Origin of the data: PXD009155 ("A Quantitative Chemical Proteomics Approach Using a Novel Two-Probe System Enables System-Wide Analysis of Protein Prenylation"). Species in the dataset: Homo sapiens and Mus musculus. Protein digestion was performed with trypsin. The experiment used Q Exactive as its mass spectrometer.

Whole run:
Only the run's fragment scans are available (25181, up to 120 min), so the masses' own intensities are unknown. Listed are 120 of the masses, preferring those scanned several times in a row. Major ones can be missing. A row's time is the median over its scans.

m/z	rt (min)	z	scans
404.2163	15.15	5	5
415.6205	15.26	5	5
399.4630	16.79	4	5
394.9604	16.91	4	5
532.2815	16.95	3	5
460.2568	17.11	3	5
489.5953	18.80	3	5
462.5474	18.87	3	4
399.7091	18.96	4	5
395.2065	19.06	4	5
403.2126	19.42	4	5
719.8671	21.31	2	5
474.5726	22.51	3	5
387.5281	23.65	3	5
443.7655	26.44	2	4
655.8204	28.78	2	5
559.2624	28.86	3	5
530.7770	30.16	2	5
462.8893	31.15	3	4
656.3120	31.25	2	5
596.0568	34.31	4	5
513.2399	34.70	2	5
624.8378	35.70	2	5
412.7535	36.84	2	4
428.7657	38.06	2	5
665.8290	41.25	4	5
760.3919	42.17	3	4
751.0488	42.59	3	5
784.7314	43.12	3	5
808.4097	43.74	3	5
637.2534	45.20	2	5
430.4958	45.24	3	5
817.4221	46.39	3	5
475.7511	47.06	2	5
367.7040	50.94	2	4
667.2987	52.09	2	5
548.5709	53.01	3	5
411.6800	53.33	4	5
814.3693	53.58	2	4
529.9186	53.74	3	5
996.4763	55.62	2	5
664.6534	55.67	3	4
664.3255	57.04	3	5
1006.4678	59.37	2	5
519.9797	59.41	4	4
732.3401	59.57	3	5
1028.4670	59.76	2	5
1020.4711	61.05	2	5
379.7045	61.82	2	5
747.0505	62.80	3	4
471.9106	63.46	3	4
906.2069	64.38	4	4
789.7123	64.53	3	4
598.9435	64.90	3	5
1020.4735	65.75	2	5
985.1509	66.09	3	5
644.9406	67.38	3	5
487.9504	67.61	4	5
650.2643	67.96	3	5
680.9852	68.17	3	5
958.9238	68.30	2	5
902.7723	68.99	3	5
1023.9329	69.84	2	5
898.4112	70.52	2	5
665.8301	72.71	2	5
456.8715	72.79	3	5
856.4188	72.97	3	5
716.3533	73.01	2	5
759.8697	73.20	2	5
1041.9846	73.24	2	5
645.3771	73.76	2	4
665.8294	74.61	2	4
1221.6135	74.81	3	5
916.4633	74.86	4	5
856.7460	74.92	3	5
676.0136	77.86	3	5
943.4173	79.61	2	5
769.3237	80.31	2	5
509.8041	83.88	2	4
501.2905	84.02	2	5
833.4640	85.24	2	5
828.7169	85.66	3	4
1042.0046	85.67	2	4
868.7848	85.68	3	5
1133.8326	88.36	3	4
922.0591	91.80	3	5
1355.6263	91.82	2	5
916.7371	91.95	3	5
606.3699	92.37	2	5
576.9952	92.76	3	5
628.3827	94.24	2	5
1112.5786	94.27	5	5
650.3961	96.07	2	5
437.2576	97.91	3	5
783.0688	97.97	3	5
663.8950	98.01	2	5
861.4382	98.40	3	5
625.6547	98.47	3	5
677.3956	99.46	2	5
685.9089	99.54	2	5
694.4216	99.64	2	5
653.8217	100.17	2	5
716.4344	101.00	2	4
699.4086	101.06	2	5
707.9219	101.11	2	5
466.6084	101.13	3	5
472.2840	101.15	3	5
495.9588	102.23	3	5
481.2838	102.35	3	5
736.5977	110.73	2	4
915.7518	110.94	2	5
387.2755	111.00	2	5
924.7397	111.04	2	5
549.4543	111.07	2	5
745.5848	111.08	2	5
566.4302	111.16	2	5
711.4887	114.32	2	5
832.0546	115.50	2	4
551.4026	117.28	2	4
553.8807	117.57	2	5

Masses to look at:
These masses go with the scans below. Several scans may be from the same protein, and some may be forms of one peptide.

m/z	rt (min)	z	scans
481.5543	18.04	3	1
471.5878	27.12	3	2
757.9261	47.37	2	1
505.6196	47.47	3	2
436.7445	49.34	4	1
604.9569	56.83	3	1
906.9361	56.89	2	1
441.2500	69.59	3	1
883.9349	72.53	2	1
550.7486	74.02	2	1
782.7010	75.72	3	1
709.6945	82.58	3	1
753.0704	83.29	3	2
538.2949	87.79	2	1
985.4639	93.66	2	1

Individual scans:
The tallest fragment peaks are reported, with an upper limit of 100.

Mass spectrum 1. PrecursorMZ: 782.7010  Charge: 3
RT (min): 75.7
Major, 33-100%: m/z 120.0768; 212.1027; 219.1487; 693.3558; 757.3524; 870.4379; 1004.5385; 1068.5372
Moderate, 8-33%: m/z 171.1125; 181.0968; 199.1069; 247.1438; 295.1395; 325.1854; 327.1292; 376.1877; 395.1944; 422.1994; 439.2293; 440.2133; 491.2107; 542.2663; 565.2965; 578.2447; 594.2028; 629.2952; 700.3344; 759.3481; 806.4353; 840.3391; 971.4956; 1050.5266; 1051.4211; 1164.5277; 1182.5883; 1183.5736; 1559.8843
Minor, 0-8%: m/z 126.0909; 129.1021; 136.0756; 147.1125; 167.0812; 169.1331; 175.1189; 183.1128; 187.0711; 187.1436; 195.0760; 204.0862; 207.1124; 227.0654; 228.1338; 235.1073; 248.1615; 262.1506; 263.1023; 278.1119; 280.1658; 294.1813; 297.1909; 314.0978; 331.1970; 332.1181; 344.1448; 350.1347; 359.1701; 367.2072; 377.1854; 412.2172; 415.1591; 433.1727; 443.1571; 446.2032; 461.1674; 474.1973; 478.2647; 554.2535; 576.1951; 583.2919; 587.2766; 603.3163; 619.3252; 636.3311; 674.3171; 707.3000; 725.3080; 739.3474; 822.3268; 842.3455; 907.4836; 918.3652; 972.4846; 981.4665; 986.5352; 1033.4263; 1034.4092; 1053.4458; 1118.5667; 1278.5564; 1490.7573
Sequence: FVEDSFDPNINPTIGASFM(ox)TK (0.99)
Labelled peaks: [(129.1021, "y1-H2O"), (147.1125, "y1"), (171.1125, "internal IG"), (181.0968, "internal PT-H2O"), (199.1069, "internal PT"), (207.1124, "internal SF-CO"), (212.1027, "internal PN"), (219.1487, "a2"), (228.1338, "internal NI"), (235.1073, "internal SF"), (247.1438, "b2"), (248.1615, "y2"), (263.1023, "internal FD"), (325.1854, "internal PNI"), (327.1292, "internal DPN"), (331.1970, "y3-CH4SO"), (344.1448, "internal VED"), (350.1347, "internal DSF"), (376.1877, "b3"), (377.1854, "y3-H2O"), (395.1944, "y3"), (439.2293, "internal PNIN"), (440.2133, "internal DPNI"), (474.1973, "internal FDPN"), (478.2647, "y4-CH4SO"), (491.2107, "b4"), (542.2663, "y4"), (565.2965, "y5-CH4SO"), (578.2447, "b5"), (583.2919, "y11-NH3(2+)"), (629.2952, "y5"), (636.3311, "y6-CH4SO"), (693.3558, "y7-CH4SO"), (700.3344, "y6"), (707.3000, "b6-H2O"), (725.3080, "b6"), (739.3474, "y7-H2O"), (757.3524, "y7"), (806.4353, "y8-CH4SO"), (822.3268, "b7-H2O"), (840.3391, "b7"), (870.4379, "y8"), (907.4836, "y9-CH4SO"), (971.4956, "y9"), (1004.5385, "y10-CH4SO"), (1033.4263, "b9-H2O"), (1034.4092, "b9-NH3"), (1050.5266, "y10-H2O"), (1051.4211, "b9"), (1068.5372, "y10"), (1164.5277, "b10"), (1182.5883, "y11"), (1278.5564, "b11")]

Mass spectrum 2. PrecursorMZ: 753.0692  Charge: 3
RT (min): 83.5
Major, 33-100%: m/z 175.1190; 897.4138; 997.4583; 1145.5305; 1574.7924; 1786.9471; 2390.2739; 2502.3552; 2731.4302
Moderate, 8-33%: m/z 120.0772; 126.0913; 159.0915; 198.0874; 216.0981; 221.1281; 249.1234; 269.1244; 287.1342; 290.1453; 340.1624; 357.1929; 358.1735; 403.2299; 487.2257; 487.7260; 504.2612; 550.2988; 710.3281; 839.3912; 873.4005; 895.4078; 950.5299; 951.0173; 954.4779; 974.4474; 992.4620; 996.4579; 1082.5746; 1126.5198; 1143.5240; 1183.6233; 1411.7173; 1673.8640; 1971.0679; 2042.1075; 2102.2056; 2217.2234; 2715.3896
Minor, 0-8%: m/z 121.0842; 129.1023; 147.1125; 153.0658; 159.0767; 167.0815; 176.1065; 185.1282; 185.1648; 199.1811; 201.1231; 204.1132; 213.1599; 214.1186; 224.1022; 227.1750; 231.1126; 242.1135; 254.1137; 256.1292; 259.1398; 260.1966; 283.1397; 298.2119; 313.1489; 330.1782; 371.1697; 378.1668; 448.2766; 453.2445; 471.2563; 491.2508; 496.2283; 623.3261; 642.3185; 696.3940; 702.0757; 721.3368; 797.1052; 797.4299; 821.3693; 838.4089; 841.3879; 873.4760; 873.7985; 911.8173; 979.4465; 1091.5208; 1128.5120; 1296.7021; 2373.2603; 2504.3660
Sequence: GSAAAIIVYDITKEETFSTLK (0.99)
Labelled peaks: [(129.1023, "y1-H2O"), (147.1125, "y1"), (198.0874, "b3-H2O"), (214.1186, "internal AAA"), (216.0981, "b3"), (259.1398, "a4"), (260.1966, "y2"), (269.1244, "b4-H2O"), (287.1342, "b4"), (298.2119, "internal AII"), (330.1782, "a5"), (340.1624, "b5-H2O"), (358.1735, "b5"), (378.1668, "internal VYD"), (448.2766, "y4"), (453.2445, "b6-H2O"), (471.2563, "b6"), (491.2508, "internal IVYD"), (696.3940, "y6"), (954.4779, "y8"), (1082.5746, "y9"), (1183.6233, "y10"), (1296.7021, "y11"), (1411.7173, "y12"), (1574.7924, "y13"), (1673.8640, "y14"), (1786.9471, "y15"), (1971.0679, "y17"), (2042.1075, "y18")]

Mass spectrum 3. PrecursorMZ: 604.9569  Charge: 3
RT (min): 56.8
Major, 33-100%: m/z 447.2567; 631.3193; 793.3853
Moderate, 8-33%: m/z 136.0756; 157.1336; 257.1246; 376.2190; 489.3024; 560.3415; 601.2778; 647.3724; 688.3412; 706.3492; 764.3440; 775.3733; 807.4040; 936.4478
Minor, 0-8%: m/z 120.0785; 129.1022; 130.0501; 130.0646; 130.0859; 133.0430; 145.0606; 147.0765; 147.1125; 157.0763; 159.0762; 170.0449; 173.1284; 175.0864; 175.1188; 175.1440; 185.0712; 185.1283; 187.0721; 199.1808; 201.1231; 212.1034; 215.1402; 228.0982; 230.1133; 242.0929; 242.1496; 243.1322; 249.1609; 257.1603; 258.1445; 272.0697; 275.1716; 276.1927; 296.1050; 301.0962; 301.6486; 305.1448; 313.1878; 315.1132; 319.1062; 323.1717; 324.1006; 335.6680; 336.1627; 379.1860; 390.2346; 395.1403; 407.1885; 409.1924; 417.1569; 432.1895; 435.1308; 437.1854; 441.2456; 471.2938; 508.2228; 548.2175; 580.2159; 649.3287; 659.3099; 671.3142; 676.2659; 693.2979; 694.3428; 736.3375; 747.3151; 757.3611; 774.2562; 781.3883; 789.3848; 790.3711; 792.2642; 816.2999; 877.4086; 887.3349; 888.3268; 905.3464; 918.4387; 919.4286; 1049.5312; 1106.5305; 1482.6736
Sequence: AIGAQC(cam)YLEC(cam)SALTQK (0.99)
Labelled peaks: [(129.1022, "y1-H2O"), (130.0859, "y1-NH3"), (133.0430, "C(cam) immonium"), (136.0756, "Y immonium"), (147.1125, "y1"), (157.1336, "a2"), (185.1283, "b2"), (242.1496, "b3"), (257.1246, "internal GAQ"), (257.1603, "y2-H2O"), (258.1445, "y2-NH3"), (275.1716, "y2"), (301.0962, "internal C(cam)SA-H2O"), (313.1878, "b4"), (319.1062, "internal C(cam)SA"), (376.2190, "y3"), (417.1569, "internal GAQC(cam)"), (432.1895, "internal C(cam)SAL"), (437.1854, "internal C(cam)YL"), (441.2456, "b5"), (471.2938, "y4-H2O"), (489.3024, "y4"), (560.3415, "y5"), (601.2778, "b6"), (647.3724, "y6"), (747.3151, "b7-NH3"), (764.3440, "b7"), (789.3848, "y7-H2O"), (790.3711, "y7-NH3"), (807.4040, "y7"), (918.4387, "y8-H2O"), (919.4286, "y8-NH3"), (936.4478, "y8"), (1049.5312, "y9"), (1482.6736, "y12-H2O")]

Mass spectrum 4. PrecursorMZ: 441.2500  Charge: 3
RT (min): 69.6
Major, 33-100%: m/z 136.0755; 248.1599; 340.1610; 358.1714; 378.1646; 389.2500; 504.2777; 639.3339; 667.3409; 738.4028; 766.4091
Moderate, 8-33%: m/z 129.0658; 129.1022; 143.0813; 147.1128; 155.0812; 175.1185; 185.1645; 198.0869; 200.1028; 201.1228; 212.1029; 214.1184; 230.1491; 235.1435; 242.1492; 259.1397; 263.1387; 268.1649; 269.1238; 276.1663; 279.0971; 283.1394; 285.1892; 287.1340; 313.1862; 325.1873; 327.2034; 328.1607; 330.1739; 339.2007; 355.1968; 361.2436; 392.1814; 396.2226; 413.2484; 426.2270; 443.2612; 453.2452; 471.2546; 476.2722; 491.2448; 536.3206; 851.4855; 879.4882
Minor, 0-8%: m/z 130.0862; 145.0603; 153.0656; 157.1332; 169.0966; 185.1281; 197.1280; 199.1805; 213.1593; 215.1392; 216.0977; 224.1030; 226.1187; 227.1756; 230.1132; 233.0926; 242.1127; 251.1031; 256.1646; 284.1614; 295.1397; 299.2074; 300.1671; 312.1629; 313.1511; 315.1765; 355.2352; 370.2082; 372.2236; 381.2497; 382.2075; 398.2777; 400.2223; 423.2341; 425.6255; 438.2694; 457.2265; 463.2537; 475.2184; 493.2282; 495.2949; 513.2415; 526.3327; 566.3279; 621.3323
Against scan 2, the neutral mass is about 935.46 Da lighter. Shared peaks include that scan's b3, b4, b5, b6 and y1. Shifted by that mass: scan 2's y10 to 248.1599 (y2 here), y11 to 361.2436 (y3 here), y13 to 639.3339 (y5 here), y14 to 738.4028 (y6 here), y15 to 851.4855 (y7 here).
Sequence: GSAAAIIVYDITK (0.99)
Labelled peaks: [(129.1022, "y1-H2O"), (130.0862, "y1-NH3"), (136.0755, "Y immonium"), (145.0603, "b2"), (147.1128, "y1"), (198.0869, "b3-H2O"), (212.1029, "internal SAA-H2O"), (214.1184, "internal AAA"), (216.0977, "b3"), (230.1132, "internal SAA"), (230.1491, "y2-H2O"), (248.1599, "y2"), (256.1646, "internal AAI"), (259.1397, "a4"), (269.1238, "b4-H2O"), (287.1340, "b4"), (327.2034, "internal AAAI"), (330.1739, "a5"), (340.1610, "b5-H2O"), (358.1714, "b5"), (361.2436, "y3"), (378.1646, "internal VYD"), (392.1814, "internal YDI"), (443.2612, "a6"), (453.2452, "b6-H2O"), (471.2546, "b6"), (476.2722, "y4"), (493.2282, "internal YDIT"), (566.3279, "b7-H2O"), (639.3339, "y5"), (738.4028, "y6"), (851.4855, "y7")]

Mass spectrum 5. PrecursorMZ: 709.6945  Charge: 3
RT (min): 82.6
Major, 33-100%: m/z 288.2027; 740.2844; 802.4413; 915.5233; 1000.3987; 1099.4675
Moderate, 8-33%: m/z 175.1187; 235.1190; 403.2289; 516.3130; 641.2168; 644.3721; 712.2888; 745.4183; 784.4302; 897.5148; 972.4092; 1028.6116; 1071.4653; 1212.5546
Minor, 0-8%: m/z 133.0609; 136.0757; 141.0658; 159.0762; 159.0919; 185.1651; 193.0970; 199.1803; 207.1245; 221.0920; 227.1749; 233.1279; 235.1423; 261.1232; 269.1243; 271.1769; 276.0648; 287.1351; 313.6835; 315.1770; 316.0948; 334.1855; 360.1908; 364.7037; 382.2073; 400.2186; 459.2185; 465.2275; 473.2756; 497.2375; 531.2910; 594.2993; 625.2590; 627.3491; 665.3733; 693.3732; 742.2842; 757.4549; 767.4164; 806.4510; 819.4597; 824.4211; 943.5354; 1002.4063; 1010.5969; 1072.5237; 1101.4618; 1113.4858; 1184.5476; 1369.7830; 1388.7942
Sequence: DC(cam)MPHVPYVLIGTQIDLR (0.99)
Labelled peaks: [(136.0757, "Y immonium"), (141.0658, "internal GT-H2O"), (159.0762, "internal GT"), (175.1187, "y1"), (199.1803, "internal LI-CO"), (207.1245, "internal PH-CO"), (227.1749, "internal LI"), (233.1279, "internal PY-CO"), (235.1190, "internal PH"), (261.1232, "internal PY"), (269.1243, "internal GTQ-H2O"), (271.1769, "y2-NH3"), (276.0648, "b2"), (287.1351, "internal GTQ"), (288.2027, "y2"), (313.6835, "y5-H2O(2+)"), (334.1855, "internal PHV"), (360.1908, "internal VPY"), (364.7037, "y6-NH3(2+)"), (400.2186, "internal IGTQ"), (403.2289, "y3"), (465.2275, "internal MPHV"), (473.2756, "internal PYVL"), (516.3130, "y4"), (594.2993, "internal PHVPY"), (627.3491, "y5-NH3"), (641.2168, "b5"), (644.3721, "y5"), (693.3732, "internal PHVPYV"), (712.2888, "a6"), (740.2844, "b6"), (745.4183, "y6"), (784.4302, "y7-H2O"), (802.4413, "y7"), (897.5148, "y8-H2O"), (915.5233, "y8"), (972.4092, "a8"), (1000.3987, "b8"), (1010.5969, "y9-H2O"), (1028.6116, "y9"), (1099.4675, "b9"), (1212.5546, "b10"), (1369.7830, "y12-H2O")]

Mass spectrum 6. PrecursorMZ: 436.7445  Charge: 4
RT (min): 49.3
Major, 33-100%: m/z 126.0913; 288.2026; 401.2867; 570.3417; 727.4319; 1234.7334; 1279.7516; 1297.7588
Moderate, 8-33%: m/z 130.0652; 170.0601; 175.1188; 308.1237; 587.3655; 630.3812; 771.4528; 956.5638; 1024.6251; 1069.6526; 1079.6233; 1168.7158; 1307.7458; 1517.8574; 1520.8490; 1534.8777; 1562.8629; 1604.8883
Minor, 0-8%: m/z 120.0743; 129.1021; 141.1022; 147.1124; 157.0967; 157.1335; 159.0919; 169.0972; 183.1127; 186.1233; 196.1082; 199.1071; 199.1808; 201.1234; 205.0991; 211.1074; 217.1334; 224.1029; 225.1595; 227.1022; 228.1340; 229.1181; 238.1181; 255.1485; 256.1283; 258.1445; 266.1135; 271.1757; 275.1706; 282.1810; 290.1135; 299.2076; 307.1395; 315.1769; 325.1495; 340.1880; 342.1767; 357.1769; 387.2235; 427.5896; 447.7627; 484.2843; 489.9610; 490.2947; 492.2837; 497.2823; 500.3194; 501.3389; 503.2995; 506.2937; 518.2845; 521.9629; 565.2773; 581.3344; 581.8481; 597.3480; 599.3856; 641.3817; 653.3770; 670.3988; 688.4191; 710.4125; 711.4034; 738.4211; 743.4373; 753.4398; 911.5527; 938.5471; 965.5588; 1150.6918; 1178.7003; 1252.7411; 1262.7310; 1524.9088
Sequence: none found

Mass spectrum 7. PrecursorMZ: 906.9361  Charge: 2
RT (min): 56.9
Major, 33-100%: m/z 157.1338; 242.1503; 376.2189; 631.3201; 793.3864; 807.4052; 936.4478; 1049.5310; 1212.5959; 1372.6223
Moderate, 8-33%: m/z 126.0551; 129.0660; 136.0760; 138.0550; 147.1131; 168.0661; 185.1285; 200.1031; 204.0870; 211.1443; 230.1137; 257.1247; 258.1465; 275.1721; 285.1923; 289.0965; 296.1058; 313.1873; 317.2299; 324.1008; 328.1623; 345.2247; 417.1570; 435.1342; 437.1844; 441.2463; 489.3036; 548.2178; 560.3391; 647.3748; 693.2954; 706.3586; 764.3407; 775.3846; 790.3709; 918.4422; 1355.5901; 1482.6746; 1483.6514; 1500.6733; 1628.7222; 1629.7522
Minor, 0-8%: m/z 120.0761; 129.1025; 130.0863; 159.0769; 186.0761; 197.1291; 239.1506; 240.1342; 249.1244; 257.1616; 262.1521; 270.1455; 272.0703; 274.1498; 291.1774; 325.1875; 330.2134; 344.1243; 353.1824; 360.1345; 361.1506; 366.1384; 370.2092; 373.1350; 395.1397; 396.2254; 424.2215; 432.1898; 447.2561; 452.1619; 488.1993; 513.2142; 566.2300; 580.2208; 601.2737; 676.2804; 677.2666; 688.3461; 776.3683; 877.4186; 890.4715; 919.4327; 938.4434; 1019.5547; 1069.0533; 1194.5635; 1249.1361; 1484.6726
The same neutral mass as scan 3, in a different charge state and at about the same time. Shared peaks include scan 3's y2, y3, y4, y5, y6, y7, y8 and y9.
Sequence: AIGAQC(cam)YLEC(cam)SALTQK (0.99)
Labelled peaks: [(129.0660, "internal GA"), (129.1025, "y1-H2O"), (130.0863, "y1-NH3"), (136.0760, "Y immonium"), (147.1131, "y1"), (157.1338, "a2"), (159.0769, "internal SA"), (185.1285, "b2"), (200.1031, "internal AQ"), (230.1137, "internal TQ"), (242.1503, "b3"), (257.1247, "internal GAQ"), (257.1616, "y2-H2O"), (258.1465, "y2-NH3"), (275.1721, "y2"), (285.1923, "a4"), (289.0965, "internal QC(cam)"), (296.1058, "internal C(cam)Y-CO"), (313.1873, "b4"), (324.1008, "internal C(cam)Y"), (360.1345, "internal AQC(cam)"), (370.2092, "internal IGAQ"), (376.2189, "y3"), (417.1570, "internal GAQC(cam)"), (424.2215, "b5-NH3"), (432.1898, "internal C(cam)SAL"), (437.1844, "internal C(cam)YL"), (441.2463, "b5"), (452.1619, "internal QC(cam)Y"), (489.3036, "y4"), (560.3391, "y5"), (566.2300, "internal C(cam)YLE"), (601.2737, "b6"), (647.3748, "y6"), (764.3407, "b7"), (790.3709, "y7-NH3"), (807.4052, "y7"), (877.4186, "b8"), (918.4422, "y8-H2O"), (936.4478, "y8"), (1049.5310, "y9"), (1212.5959, "y10"), (1355.5901, "y11-NH3"), (1372.6223, "y11"), (1482.6746, "y12-H2O"), (1483.6514, "y12-NH3"), (1500.6733, "y12")]

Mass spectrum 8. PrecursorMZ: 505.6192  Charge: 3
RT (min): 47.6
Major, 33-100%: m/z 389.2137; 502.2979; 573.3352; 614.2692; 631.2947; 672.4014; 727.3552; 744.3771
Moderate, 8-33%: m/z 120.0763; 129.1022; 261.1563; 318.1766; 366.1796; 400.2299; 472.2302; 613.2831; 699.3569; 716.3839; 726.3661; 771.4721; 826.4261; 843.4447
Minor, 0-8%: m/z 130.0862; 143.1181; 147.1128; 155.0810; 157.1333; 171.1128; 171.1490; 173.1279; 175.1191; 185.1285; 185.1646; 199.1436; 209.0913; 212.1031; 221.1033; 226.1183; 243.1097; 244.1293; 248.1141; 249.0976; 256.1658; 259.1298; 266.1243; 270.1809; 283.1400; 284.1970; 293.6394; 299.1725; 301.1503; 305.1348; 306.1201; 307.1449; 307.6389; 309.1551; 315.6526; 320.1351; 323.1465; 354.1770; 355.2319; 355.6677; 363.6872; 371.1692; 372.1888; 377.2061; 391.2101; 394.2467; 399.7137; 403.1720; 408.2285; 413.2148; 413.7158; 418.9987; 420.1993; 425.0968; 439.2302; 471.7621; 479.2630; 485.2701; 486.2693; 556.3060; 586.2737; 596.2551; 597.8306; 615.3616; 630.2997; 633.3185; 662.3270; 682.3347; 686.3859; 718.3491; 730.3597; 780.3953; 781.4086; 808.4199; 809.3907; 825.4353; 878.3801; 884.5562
Sequence: QHGPPNIVVAIAGNK (0.99)
Labelled peaks: [(129.1022, "y1-H2O"), (130.0862, "y1-NH3"), (143.1181, "internal VA-CO"), (147.1128, "y1"), (155.0810, "internal GP"), (157.1333, "internal AI-CO"), (171.1128, "internal VA"), (171.1490, "internal VV-CO"), (185.1285, "internal AI"), (199.1436, "internal VV"), (212.1031, "internal PN"), (243.1097, "internal AGN"), (244.1293, "y2-NH3"), (248.1141, "b2-H2O"), (249.0976, "b2-NH3"), (256.1658, "internal AIA"), (259.1298, "b5(2+)"), (261.1563, "y2"), (266.1243, "b2"), (270.1809, "internal VVA"), (284.1970, "internal VAI"), (301.1503, "y3-NH3"), (305.1348, "b3-H2O"), (306.1201, "b3-NH3"), (307.1449, "b6-H2O(2+)"), (307.6389, "b6-NH3(2+)"), (309.1551, "internal PPN"), (318.1766, "y3"), (323.1465, "b3"), (355.2319, "internal VAIA"), (363.6872, "b7-H2O(2+)"), (366.1796, "internal GPPN"), (372.1888, "y4-NH3"), (389.2137, "y4"), (403.1720, "b4-NH3"), (413.7158, "b8-NH3(2+)"), (420.1993, "b4"), (471.7621, "b9(2+)"), (485.2701, "y5-NH3"), (502.2979, "y5"), (556.3060, "y6-NH3"), (573.3352, "y6"), (613.2831, "b6-H2O"), (614.2692, "b6-NH3"), (631.2947, "b6"), (672.4014, "y7"), (716.3839, "a7"), (726.3661, "b7-H2O"), (727.3552, "b7-NH3"), (744.3771, "b7"), (771.4721, "y8"), (825.4353, "b8-H2O"), (826.4261, "b8-NH3"), (843.4447, "b8"), (884.5562, "y9")]

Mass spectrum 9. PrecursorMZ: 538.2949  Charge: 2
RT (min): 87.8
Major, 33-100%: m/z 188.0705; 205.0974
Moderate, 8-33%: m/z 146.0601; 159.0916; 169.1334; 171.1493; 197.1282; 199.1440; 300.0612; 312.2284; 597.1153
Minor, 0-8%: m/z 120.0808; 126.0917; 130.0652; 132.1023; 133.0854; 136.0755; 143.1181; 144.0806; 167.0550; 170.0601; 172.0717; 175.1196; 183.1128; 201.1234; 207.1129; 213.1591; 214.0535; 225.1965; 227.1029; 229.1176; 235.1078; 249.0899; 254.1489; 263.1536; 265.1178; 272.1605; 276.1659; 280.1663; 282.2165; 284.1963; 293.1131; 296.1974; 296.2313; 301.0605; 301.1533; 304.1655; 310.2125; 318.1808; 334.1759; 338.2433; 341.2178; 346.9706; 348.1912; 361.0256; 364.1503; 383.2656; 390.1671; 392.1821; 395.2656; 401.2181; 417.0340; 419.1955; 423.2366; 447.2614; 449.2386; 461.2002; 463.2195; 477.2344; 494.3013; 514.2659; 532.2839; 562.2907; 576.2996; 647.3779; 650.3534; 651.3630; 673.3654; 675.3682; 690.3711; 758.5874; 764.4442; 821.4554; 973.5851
Sequence: VVLAYEPVW (0.99)
Labelled peaks: [(136.0755, "Y immonium"), (159.0916, "W immonium"), (171.1493, "a2"), (199.1440, "b2"), (205.0974, "y1"), (284.1963, "internal VLA"), (304.1655, "y2"), (312.2284, "b3"), (348.1912, "internal LAY"), (364.1503, "internal AYE"), (383.2656, "b4"), (390.1671, "internal YEP"), (401.2181, "y3"), (447.2614, "internal VLAY"), (461.2002, "internal AYEP"), (477.2344, "internal LAYE"), (647.3779, "a6"), (675.3682, "b6")]

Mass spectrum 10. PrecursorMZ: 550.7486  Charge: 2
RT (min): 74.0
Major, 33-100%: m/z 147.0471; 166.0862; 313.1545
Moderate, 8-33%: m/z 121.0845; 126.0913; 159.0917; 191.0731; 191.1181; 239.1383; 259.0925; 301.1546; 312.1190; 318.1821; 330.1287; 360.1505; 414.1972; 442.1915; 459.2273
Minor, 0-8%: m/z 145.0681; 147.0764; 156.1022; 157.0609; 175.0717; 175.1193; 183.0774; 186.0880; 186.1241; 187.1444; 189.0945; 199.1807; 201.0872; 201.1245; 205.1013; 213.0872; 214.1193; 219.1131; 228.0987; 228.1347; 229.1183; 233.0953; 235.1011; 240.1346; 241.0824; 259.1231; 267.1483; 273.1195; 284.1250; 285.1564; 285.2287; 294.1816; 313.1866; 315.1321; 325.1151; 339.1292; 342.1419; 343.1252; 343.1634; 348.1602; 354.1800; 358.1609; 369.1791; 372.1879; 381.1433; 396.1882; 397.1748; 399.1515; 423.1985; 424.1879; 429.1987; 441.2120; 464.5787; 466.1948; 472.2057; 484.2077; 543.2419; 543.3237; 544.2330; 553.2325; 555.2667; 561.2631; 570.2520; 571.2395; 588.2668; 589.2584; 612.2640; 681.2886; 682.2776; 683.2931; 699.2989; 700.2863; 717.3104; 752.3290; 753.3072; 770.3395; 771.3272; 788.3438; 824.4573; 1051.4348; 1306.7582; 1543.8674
Sequence: SSANVEEAFF (0.99)
Labelled peaks: [(147.0764, "a2"), (157.0609, "b2-H2O"), (166.0862, "y1"), (175.0717, "b2"), (228.0987, "b3-H2O"), (273.1195, "internal SAN"), (285.1564, "internal ANV"), (312.1190, "internal EEA-H2O"), (313.1545, "y2"), (330.1287, "internal EEA"), (342.1419, "b4-H2O"), (343.1252, "b4-NH3"), (343.1634, "internal NVE"), (358.1609, "internal VEE"), (360.1505, "b4"), (372.1879, "internal SANV"), (414.1972, "internal ANVE"), (429.1987, "internal VEEA"), (441.2120, "b5-H2O"), (442.1915, "b5-NH3"), (459.2273, "b5"), (472.2057, "internal NVEE"), (570.2520, "b6-H2O"), (571.2395, "b6-NH3"), (588.2668, "b6"), (699.2989, "b7-H2O"), (700.2863, "b7-NH3"), (717.3104, "b7"), (770.3395, "b8-H2O"), (771.3272, "b8-NH3"), (788.3438, "b8")]

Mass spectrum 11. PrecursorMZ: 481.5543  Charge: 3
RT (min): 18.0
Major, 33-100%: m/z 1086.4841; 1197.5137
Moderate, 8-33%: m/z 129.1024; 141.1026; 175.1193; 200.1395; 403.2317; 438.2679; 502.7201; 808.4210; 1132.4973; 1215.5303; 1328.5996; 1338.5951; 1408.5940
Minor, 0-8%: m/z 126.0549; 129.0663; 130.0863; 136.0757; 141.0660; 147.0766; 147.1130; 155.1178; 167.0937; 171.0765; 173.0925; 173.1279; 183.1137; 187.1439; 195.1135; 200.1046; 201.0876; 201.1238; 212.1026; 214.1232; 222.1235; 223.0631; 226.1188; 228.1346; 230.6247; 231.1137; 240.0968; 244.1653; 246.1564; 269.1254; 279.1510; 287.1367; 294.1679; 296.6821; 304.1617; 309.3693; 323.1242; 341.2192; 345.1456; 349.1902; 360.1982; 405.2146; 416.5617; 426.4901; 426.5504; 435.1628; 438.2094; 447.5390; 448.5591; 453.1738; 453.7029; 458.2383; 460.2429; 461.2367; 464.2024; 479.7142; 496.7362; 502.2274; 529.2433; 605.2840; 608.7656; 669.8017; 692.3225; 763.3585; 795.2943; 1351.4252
Sequence: NIEEH(cam)ASSDVER (0.60) / NIEE(cam)HASSDVER (0.10) / NIE(cam)EHASSDVER (0.05) / something else (0.25)
Labelled peaks under the best match: [(175.1193, "y1"), (200.1395, "a2"), (228.1346, "b2"), (287.1367, "y2-NH3"), (304.1617, "y2"), (403.2317, "y3"), (435.1628, "internal EEH(cam)-H2O"), (453.1738, "internal EEH(cam)"), (605.2840, "y5"), (692.3225, "y6"), (763.3585, "y7"), (1086.4841, "y9"), (1197.5137, "y10-H2O"), (1215.5303, "y10"), (1328.5996, "y11")]

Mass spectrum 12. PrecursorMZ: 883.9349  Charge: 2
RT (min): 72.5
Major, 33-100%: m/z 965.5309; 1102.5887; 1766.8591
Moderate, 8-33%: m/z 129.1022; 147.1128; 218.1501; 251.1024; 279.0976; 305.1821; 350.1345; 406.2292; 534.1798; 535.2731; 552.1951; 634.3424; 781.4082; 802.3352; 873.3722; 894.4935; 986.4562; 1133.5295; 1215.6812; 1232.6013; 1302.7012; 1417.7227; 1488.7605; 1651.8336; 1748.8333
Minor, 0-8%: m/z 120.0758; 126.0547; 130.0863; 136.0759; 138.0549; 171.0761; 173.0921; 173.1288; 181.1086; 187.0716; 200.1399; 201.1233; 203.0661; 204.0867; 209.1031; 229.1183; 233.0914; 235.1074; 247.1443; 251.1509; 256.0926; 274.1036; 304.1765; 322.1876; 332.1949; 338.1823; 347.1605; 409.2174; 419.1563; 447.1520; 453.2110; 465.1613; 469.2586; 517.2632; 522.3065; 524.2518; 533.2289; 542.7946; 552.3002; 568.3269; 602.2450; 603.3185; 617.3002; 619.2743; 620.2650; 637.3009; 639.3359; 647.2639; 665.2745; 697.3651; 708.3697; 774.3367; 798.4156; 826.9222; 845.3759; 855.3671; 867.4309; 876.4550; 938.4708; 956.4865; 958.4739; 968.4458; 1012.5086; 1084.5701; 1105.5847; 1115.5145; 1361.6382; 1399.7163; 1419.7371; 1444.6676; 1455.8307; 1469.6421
Sequence: DYADSIHAIFVETSAK (0.99)
Labelled peaks: [(129.1022, "y1-H2O"), (130.0863, "y1-NH3"), (136.0759, "Y immonium"), (147.1128, "y1"), (181.1086, "internal HA-CO"), (187.0716, "internal AD"), (200.1399, "y2-H2O"), (201.1233, "y2-NH3"), (203.0661, "internal DS"), (209.1031, "internal HA"), (218.1501, "y2"), (229.1183, "internal VE"), (235.1074, "internal YA"), (247.1443, "internal FV"), (251.1024, "a2"), (251.1509, "internal IH"), (256.0926, "internal ADS-H2O"), (274.1036, "internal ADS"), (279.0976, "b2"), (305.1821, "y3"), (322.1876, "internal IHA"), (332.1949, "internal AIF"), (338.1823, "internal SIH"), (350.1345, "b3"), (406.2292, "y4"), (409.2174, "internal SIHA"), (447.1520, "b4-H2O"), (453.2110, "internal DSIH"), (465.1613, "b4"), (469.2586, "internal HAIF"), (517.2632, "y5-H2O"), (534.1798, "b5-H2O"), (535.2731, "y5"), (542.7946, "y10-H2O(2+)"), (552.1951, "b5"), (634.3424, "y6"), (647.2639, "b6-H2O"), (665.2745, "b6"), (774.3367, "a7"), (781.4082, "y7"), (802.3352, "b7"), (845.3759, "a8"), (855.3671, "b8-H2O"), (873.3722, "b8"), (894.4935, "y8"), (965.5309, "y9"), (968.4458, "b9-H2O"), (986.4562, "b9"), (1084.5701, "y10-H2O"), (1102.5887, "y10"), (1115.5145, "b10-H2O"), (1133.5295, "b10"), (1215.6812, "y11"), (1232.6013, "b11"), (1302.7012, "y12"), (1361.6382, "b12"), (1399.7163, "y13-H2O"), (1417.7227, "y13"), (1444.6676, "b13-H2O"), (1488.7605, "y14"), (1651.8336, "y15"), (1766.8591, "precursor")]

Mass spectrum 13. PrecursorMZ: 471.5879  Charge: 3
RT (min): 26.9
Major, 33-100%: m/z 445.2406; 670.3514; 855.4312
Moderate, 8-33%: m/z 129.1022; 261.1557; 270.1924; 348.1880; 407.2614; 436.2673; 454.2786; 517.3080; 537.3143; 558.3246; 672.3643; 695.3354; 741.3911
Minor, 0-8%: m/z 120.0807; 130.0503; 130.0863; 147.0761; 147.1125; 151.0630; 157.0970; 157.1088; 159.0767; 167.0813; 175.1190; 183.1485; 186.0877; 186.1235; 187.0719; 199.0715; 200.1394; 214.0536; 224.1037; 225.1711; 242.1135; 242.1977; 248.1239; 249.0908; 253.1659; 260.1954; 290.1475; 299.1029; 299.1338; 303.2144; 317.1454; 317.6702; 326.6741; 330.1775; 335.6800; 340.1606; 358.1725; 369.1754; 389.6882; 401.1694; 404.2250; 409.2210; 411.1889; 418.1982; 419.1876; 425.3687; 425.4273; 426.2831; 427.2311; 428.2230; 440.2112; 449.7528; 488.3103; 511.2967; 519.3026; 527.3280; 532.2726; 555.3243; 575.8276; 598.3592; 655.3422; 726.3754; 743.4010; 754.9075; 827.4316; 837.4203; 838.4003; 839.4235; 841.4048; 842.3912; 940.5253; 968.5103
Sequence: RIPSTDANLPSGGK (0.99)
Labelled peaks: [(129.1022, "y1-H2O"), (130.0863, "y1-NH3"), (147.1125, "y1"), (159.0767, "internal DA-CO"), (175.1190, "b3-H2O(2+)"), (186.0877, "internal AN"), (186.1235, "y2-H2O"), (187.0719, "internal DA"), (224.1037, "internal PSG-H2O"), (242.1135, "internal PSG"), (242.1977, "a2"), (253.1659, "b2-NH3"), (261.1557, "y3"), (270.1924, "b2"), (299.1338, "internal PSGG"), (326.6741, "b6-H2O(2+)"), (330.1775, "y4-H2O"), (335.6800, "b6(2+)"), (348.1880, "y4"), (401.1694, "internal PSTD"), (426.2831, "a4"), (427.2311, "y5-H2O"), (428.2230, "b8(2+)"), (436.2673, "b4-H2O"), (445.2406, "y5"), (454.2786, "b4"), (527.3280, "a5"), (537.3143, "b5-H2O"), (555.3243, "b5"), (558.3246, "y6"), (655.3422, "y7-NH3"), (670.3514, "b6"), (672.3643, "y7"), (726.3754, "y8-NH3"), (741.3911, "b7"), (743.4010, "y8"), (827.4316, "a8"), (837.4203, "b8-H2O"), (838.4003, "b8-NH3"), (841.4048, "y9-NH3"), (855.4312, "b8"), (940.5253, "a9"), (968.5103, "b9")]

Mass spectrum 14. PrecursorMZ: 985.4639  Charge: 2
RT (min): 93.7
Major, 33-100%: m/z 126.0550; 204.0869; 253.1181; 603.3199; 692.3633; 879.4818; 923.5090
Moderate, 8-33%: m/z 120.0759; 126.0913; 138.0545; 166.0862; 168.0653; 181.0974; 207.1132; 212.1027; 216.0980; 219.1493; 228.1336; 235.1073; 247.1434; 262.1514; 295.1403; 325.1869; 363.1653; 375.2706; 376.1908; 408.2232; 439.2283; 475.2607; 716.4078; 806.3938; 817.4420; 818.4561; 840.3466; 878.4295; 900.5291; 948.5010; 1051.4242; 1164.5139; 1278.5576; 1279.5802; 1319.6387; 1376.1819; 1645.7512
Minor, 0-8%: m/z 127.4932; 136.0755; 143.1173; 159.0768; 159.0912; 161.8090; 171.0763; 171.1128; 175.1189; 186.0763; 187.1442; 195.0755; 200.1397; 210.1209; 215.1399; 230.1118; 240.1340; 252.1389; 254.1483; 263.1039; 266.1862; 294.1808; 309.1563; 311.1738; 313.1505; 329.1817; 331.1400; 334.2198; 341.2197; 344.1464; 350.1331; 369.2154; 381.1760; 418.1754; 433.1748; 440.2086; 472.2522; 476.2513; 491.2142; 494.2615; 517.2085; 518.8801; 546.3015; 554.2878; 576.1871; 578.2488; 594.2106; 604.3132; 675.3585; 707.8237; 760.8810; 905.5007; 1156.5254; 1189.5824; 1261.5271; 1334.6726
Relative to scan 1, this peptide measures about 376.17 Da lighter. Recurring here: scan 1's b2, b3, b4, b5, b7, b9, b10 and b11. Shifted by that mass: scan 1's y7 to 381.1760 (y4 here), y8 to 494.2615 (y5 here), y10 to 692.3633 (y7 here).
Sequence: FVEDSFDPNINPTIGASF (0.99)
Labelled peaks: [(166.0862, "y1"), (216.0980, "internal GAS"), (219.1493, "a2"), (235.1073, "y2-H2O"), (247.1434, "b2"), (253.1181, "y2"), (295.1403, "internal NPT-H2O"), (313.1505, "internal NPT"), (325.1869, "internal PNI"), (329.1817, "internal IGAS"), (344.1464, "internal VED"), (350.1331, "internal DSF"), (363.1653, "y4-H2O"), (369.2154, "internal PTIG"), (376.1908, "b3"), (381.1760, "y4"), (439.2283, "internal PNIN"), (476.2513, "y5-H2O"), (491.2142, "b4"), (494.2615, "y5"), (578.2488, "b5"), (692.3633, "y7"), (806.3938, "y8"), (840.3466, "b7"), (1051.4242, "b9"), (1164.5139, "b10"), (1261.5271, "b11-NH3"), (1278.5576, "b11")]

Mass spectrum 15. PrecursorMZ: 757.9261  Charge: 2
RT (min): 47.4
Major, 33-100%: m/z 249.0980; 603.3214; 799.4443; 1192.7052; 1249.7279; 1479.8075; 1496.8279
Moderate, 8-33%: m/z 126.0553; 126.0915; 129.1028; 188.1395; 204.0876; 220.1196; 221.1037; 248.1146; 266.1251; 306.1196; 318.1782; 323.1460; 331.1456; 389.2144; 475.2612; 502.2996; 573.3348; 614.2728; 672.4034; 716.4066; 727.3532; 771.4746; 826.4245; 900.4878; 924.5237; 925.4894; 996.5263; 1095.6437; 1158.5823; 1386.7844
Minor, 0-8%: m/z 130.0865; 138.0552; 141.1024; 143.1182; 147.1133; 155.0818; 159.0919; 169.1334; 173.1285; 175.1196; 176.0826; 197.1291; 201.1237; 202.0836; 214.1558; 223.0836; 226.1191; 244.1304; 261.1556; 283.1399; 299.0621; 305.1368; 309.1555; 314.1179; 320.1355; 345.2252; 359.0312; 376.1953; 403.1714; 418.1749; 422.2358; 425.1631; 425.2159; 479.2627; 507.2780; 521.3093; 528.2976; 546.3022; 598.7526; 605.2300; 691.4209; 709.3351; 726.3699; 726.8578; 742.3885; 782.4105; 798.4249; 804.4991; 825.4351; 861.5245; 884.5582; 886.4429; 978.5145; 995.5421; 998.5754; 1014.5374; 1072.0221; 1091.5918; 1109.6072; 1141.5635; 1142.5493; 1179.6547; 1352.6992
Same neutral mass as scan 8, at another charge and at about the same time. The peaks in common include that scan's y2, y3, y4, y5, y6, y7, y8 and y9.
Sequence: QHGPPNIVVAIAGNK (0.99)
Labelled peaks: [(129.1028, "y1-H2O"), (130.0865, "y1-NH3"), (147.1133, "y1"), (155.0818, "internal GP"), (244.1304, "y2-NH3"), (248.1146, "b2-H2O"), (249.0980, "b2-NH3"), (261.1556, "y2"), (266.1251, "b2"), (305.1368, "b3-H2O"), (306.1196, "b3-NH3"), (309.1555, "internal PPN"), (318.1782, "y3"), (323.1460, "b3"), (389.2144, "y4"), (403.1714, "b4-NH3"), (502.2996, "y5"), (507.2780, "b10(2+)"), (521.3093, "internal PPNIV"), (573.3348, "y6"), (614.2728, "b6-NH3"), (672.4034, "y7"), (726.3699, "b7-H2O"), (727.3532, "b7-NH3"), (771.4746, "y8"), (825.4351, "b8-H2O"), (826.4245, "b8-NH3"), (884.5582, "y9"), (925.4894, "b9-NH3"), (995.5421, "b10-H2O"), (996.5263, "b10-NH3"), (1095.6437, "y11"), (1109.6072, "b11-NH3"), (1179.6547, "b12-H2O"), (1192.7052, "y12"), (1249.7279, "y13"), (1386.7844, "y14")]

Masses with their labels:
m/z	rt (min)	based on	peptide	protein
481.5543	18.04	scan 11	NIEEH(cam)ASSDVER (uncertain)	RAB8B, if the peptide is right
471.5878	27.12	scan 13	RIPSTDANLPSGGK	RAB22A
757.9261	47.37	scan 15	QHGPPNIVVAIAGNK	RAB22A
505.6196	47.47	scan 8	QHGPPNIVVAIAGNK	RAB22A
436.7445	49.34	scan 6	not assigned	-
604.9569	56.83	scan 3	AIGAQC(cam)YLEC(cam)SALTQK	RHOJ
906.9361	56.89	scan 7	AIGAQC(cam)YLEC(cam)SALTQK	RHOJ
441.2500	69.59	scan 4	GSAAAIIVYDITK	RAB22A
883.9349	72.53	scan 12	DYADSIHAIFVETSAK	RAB22A
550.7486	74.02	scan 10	SSANVEEAFF	RAB8B
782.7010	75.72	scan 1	FVEDSFDPNINPTIGASFM(ox)TK	RAB22A
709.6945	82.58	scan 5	DC(cam)MPHVPYVLIGTQIDLR	RHOJ
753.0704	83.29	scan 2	GSAAAIIVYDITKEETFSTLK	RAB22A
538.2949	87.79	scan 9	VVLAYEPVW	TPI1
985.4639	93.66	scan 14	FVEDSFDPNINPTIGASF	RAB22A

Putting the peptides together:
- Scans 1, 2, 4, 8, 12, 13, 14 and 15: 7 peptides of Ras-related protein Rab-22A (RAB22A, Q9UL26). These scans cover residues 25-45, 77-97, 105-119, 135-150 and 165-178 of its 194 residues.
- Scans 3, 5 and 7: 2 peptides of Rho-related GTP-binding protein RhoJ (RHOJ, Q9H4E5). These scans cover residues 121-138 and 166-181 of its 214 residues.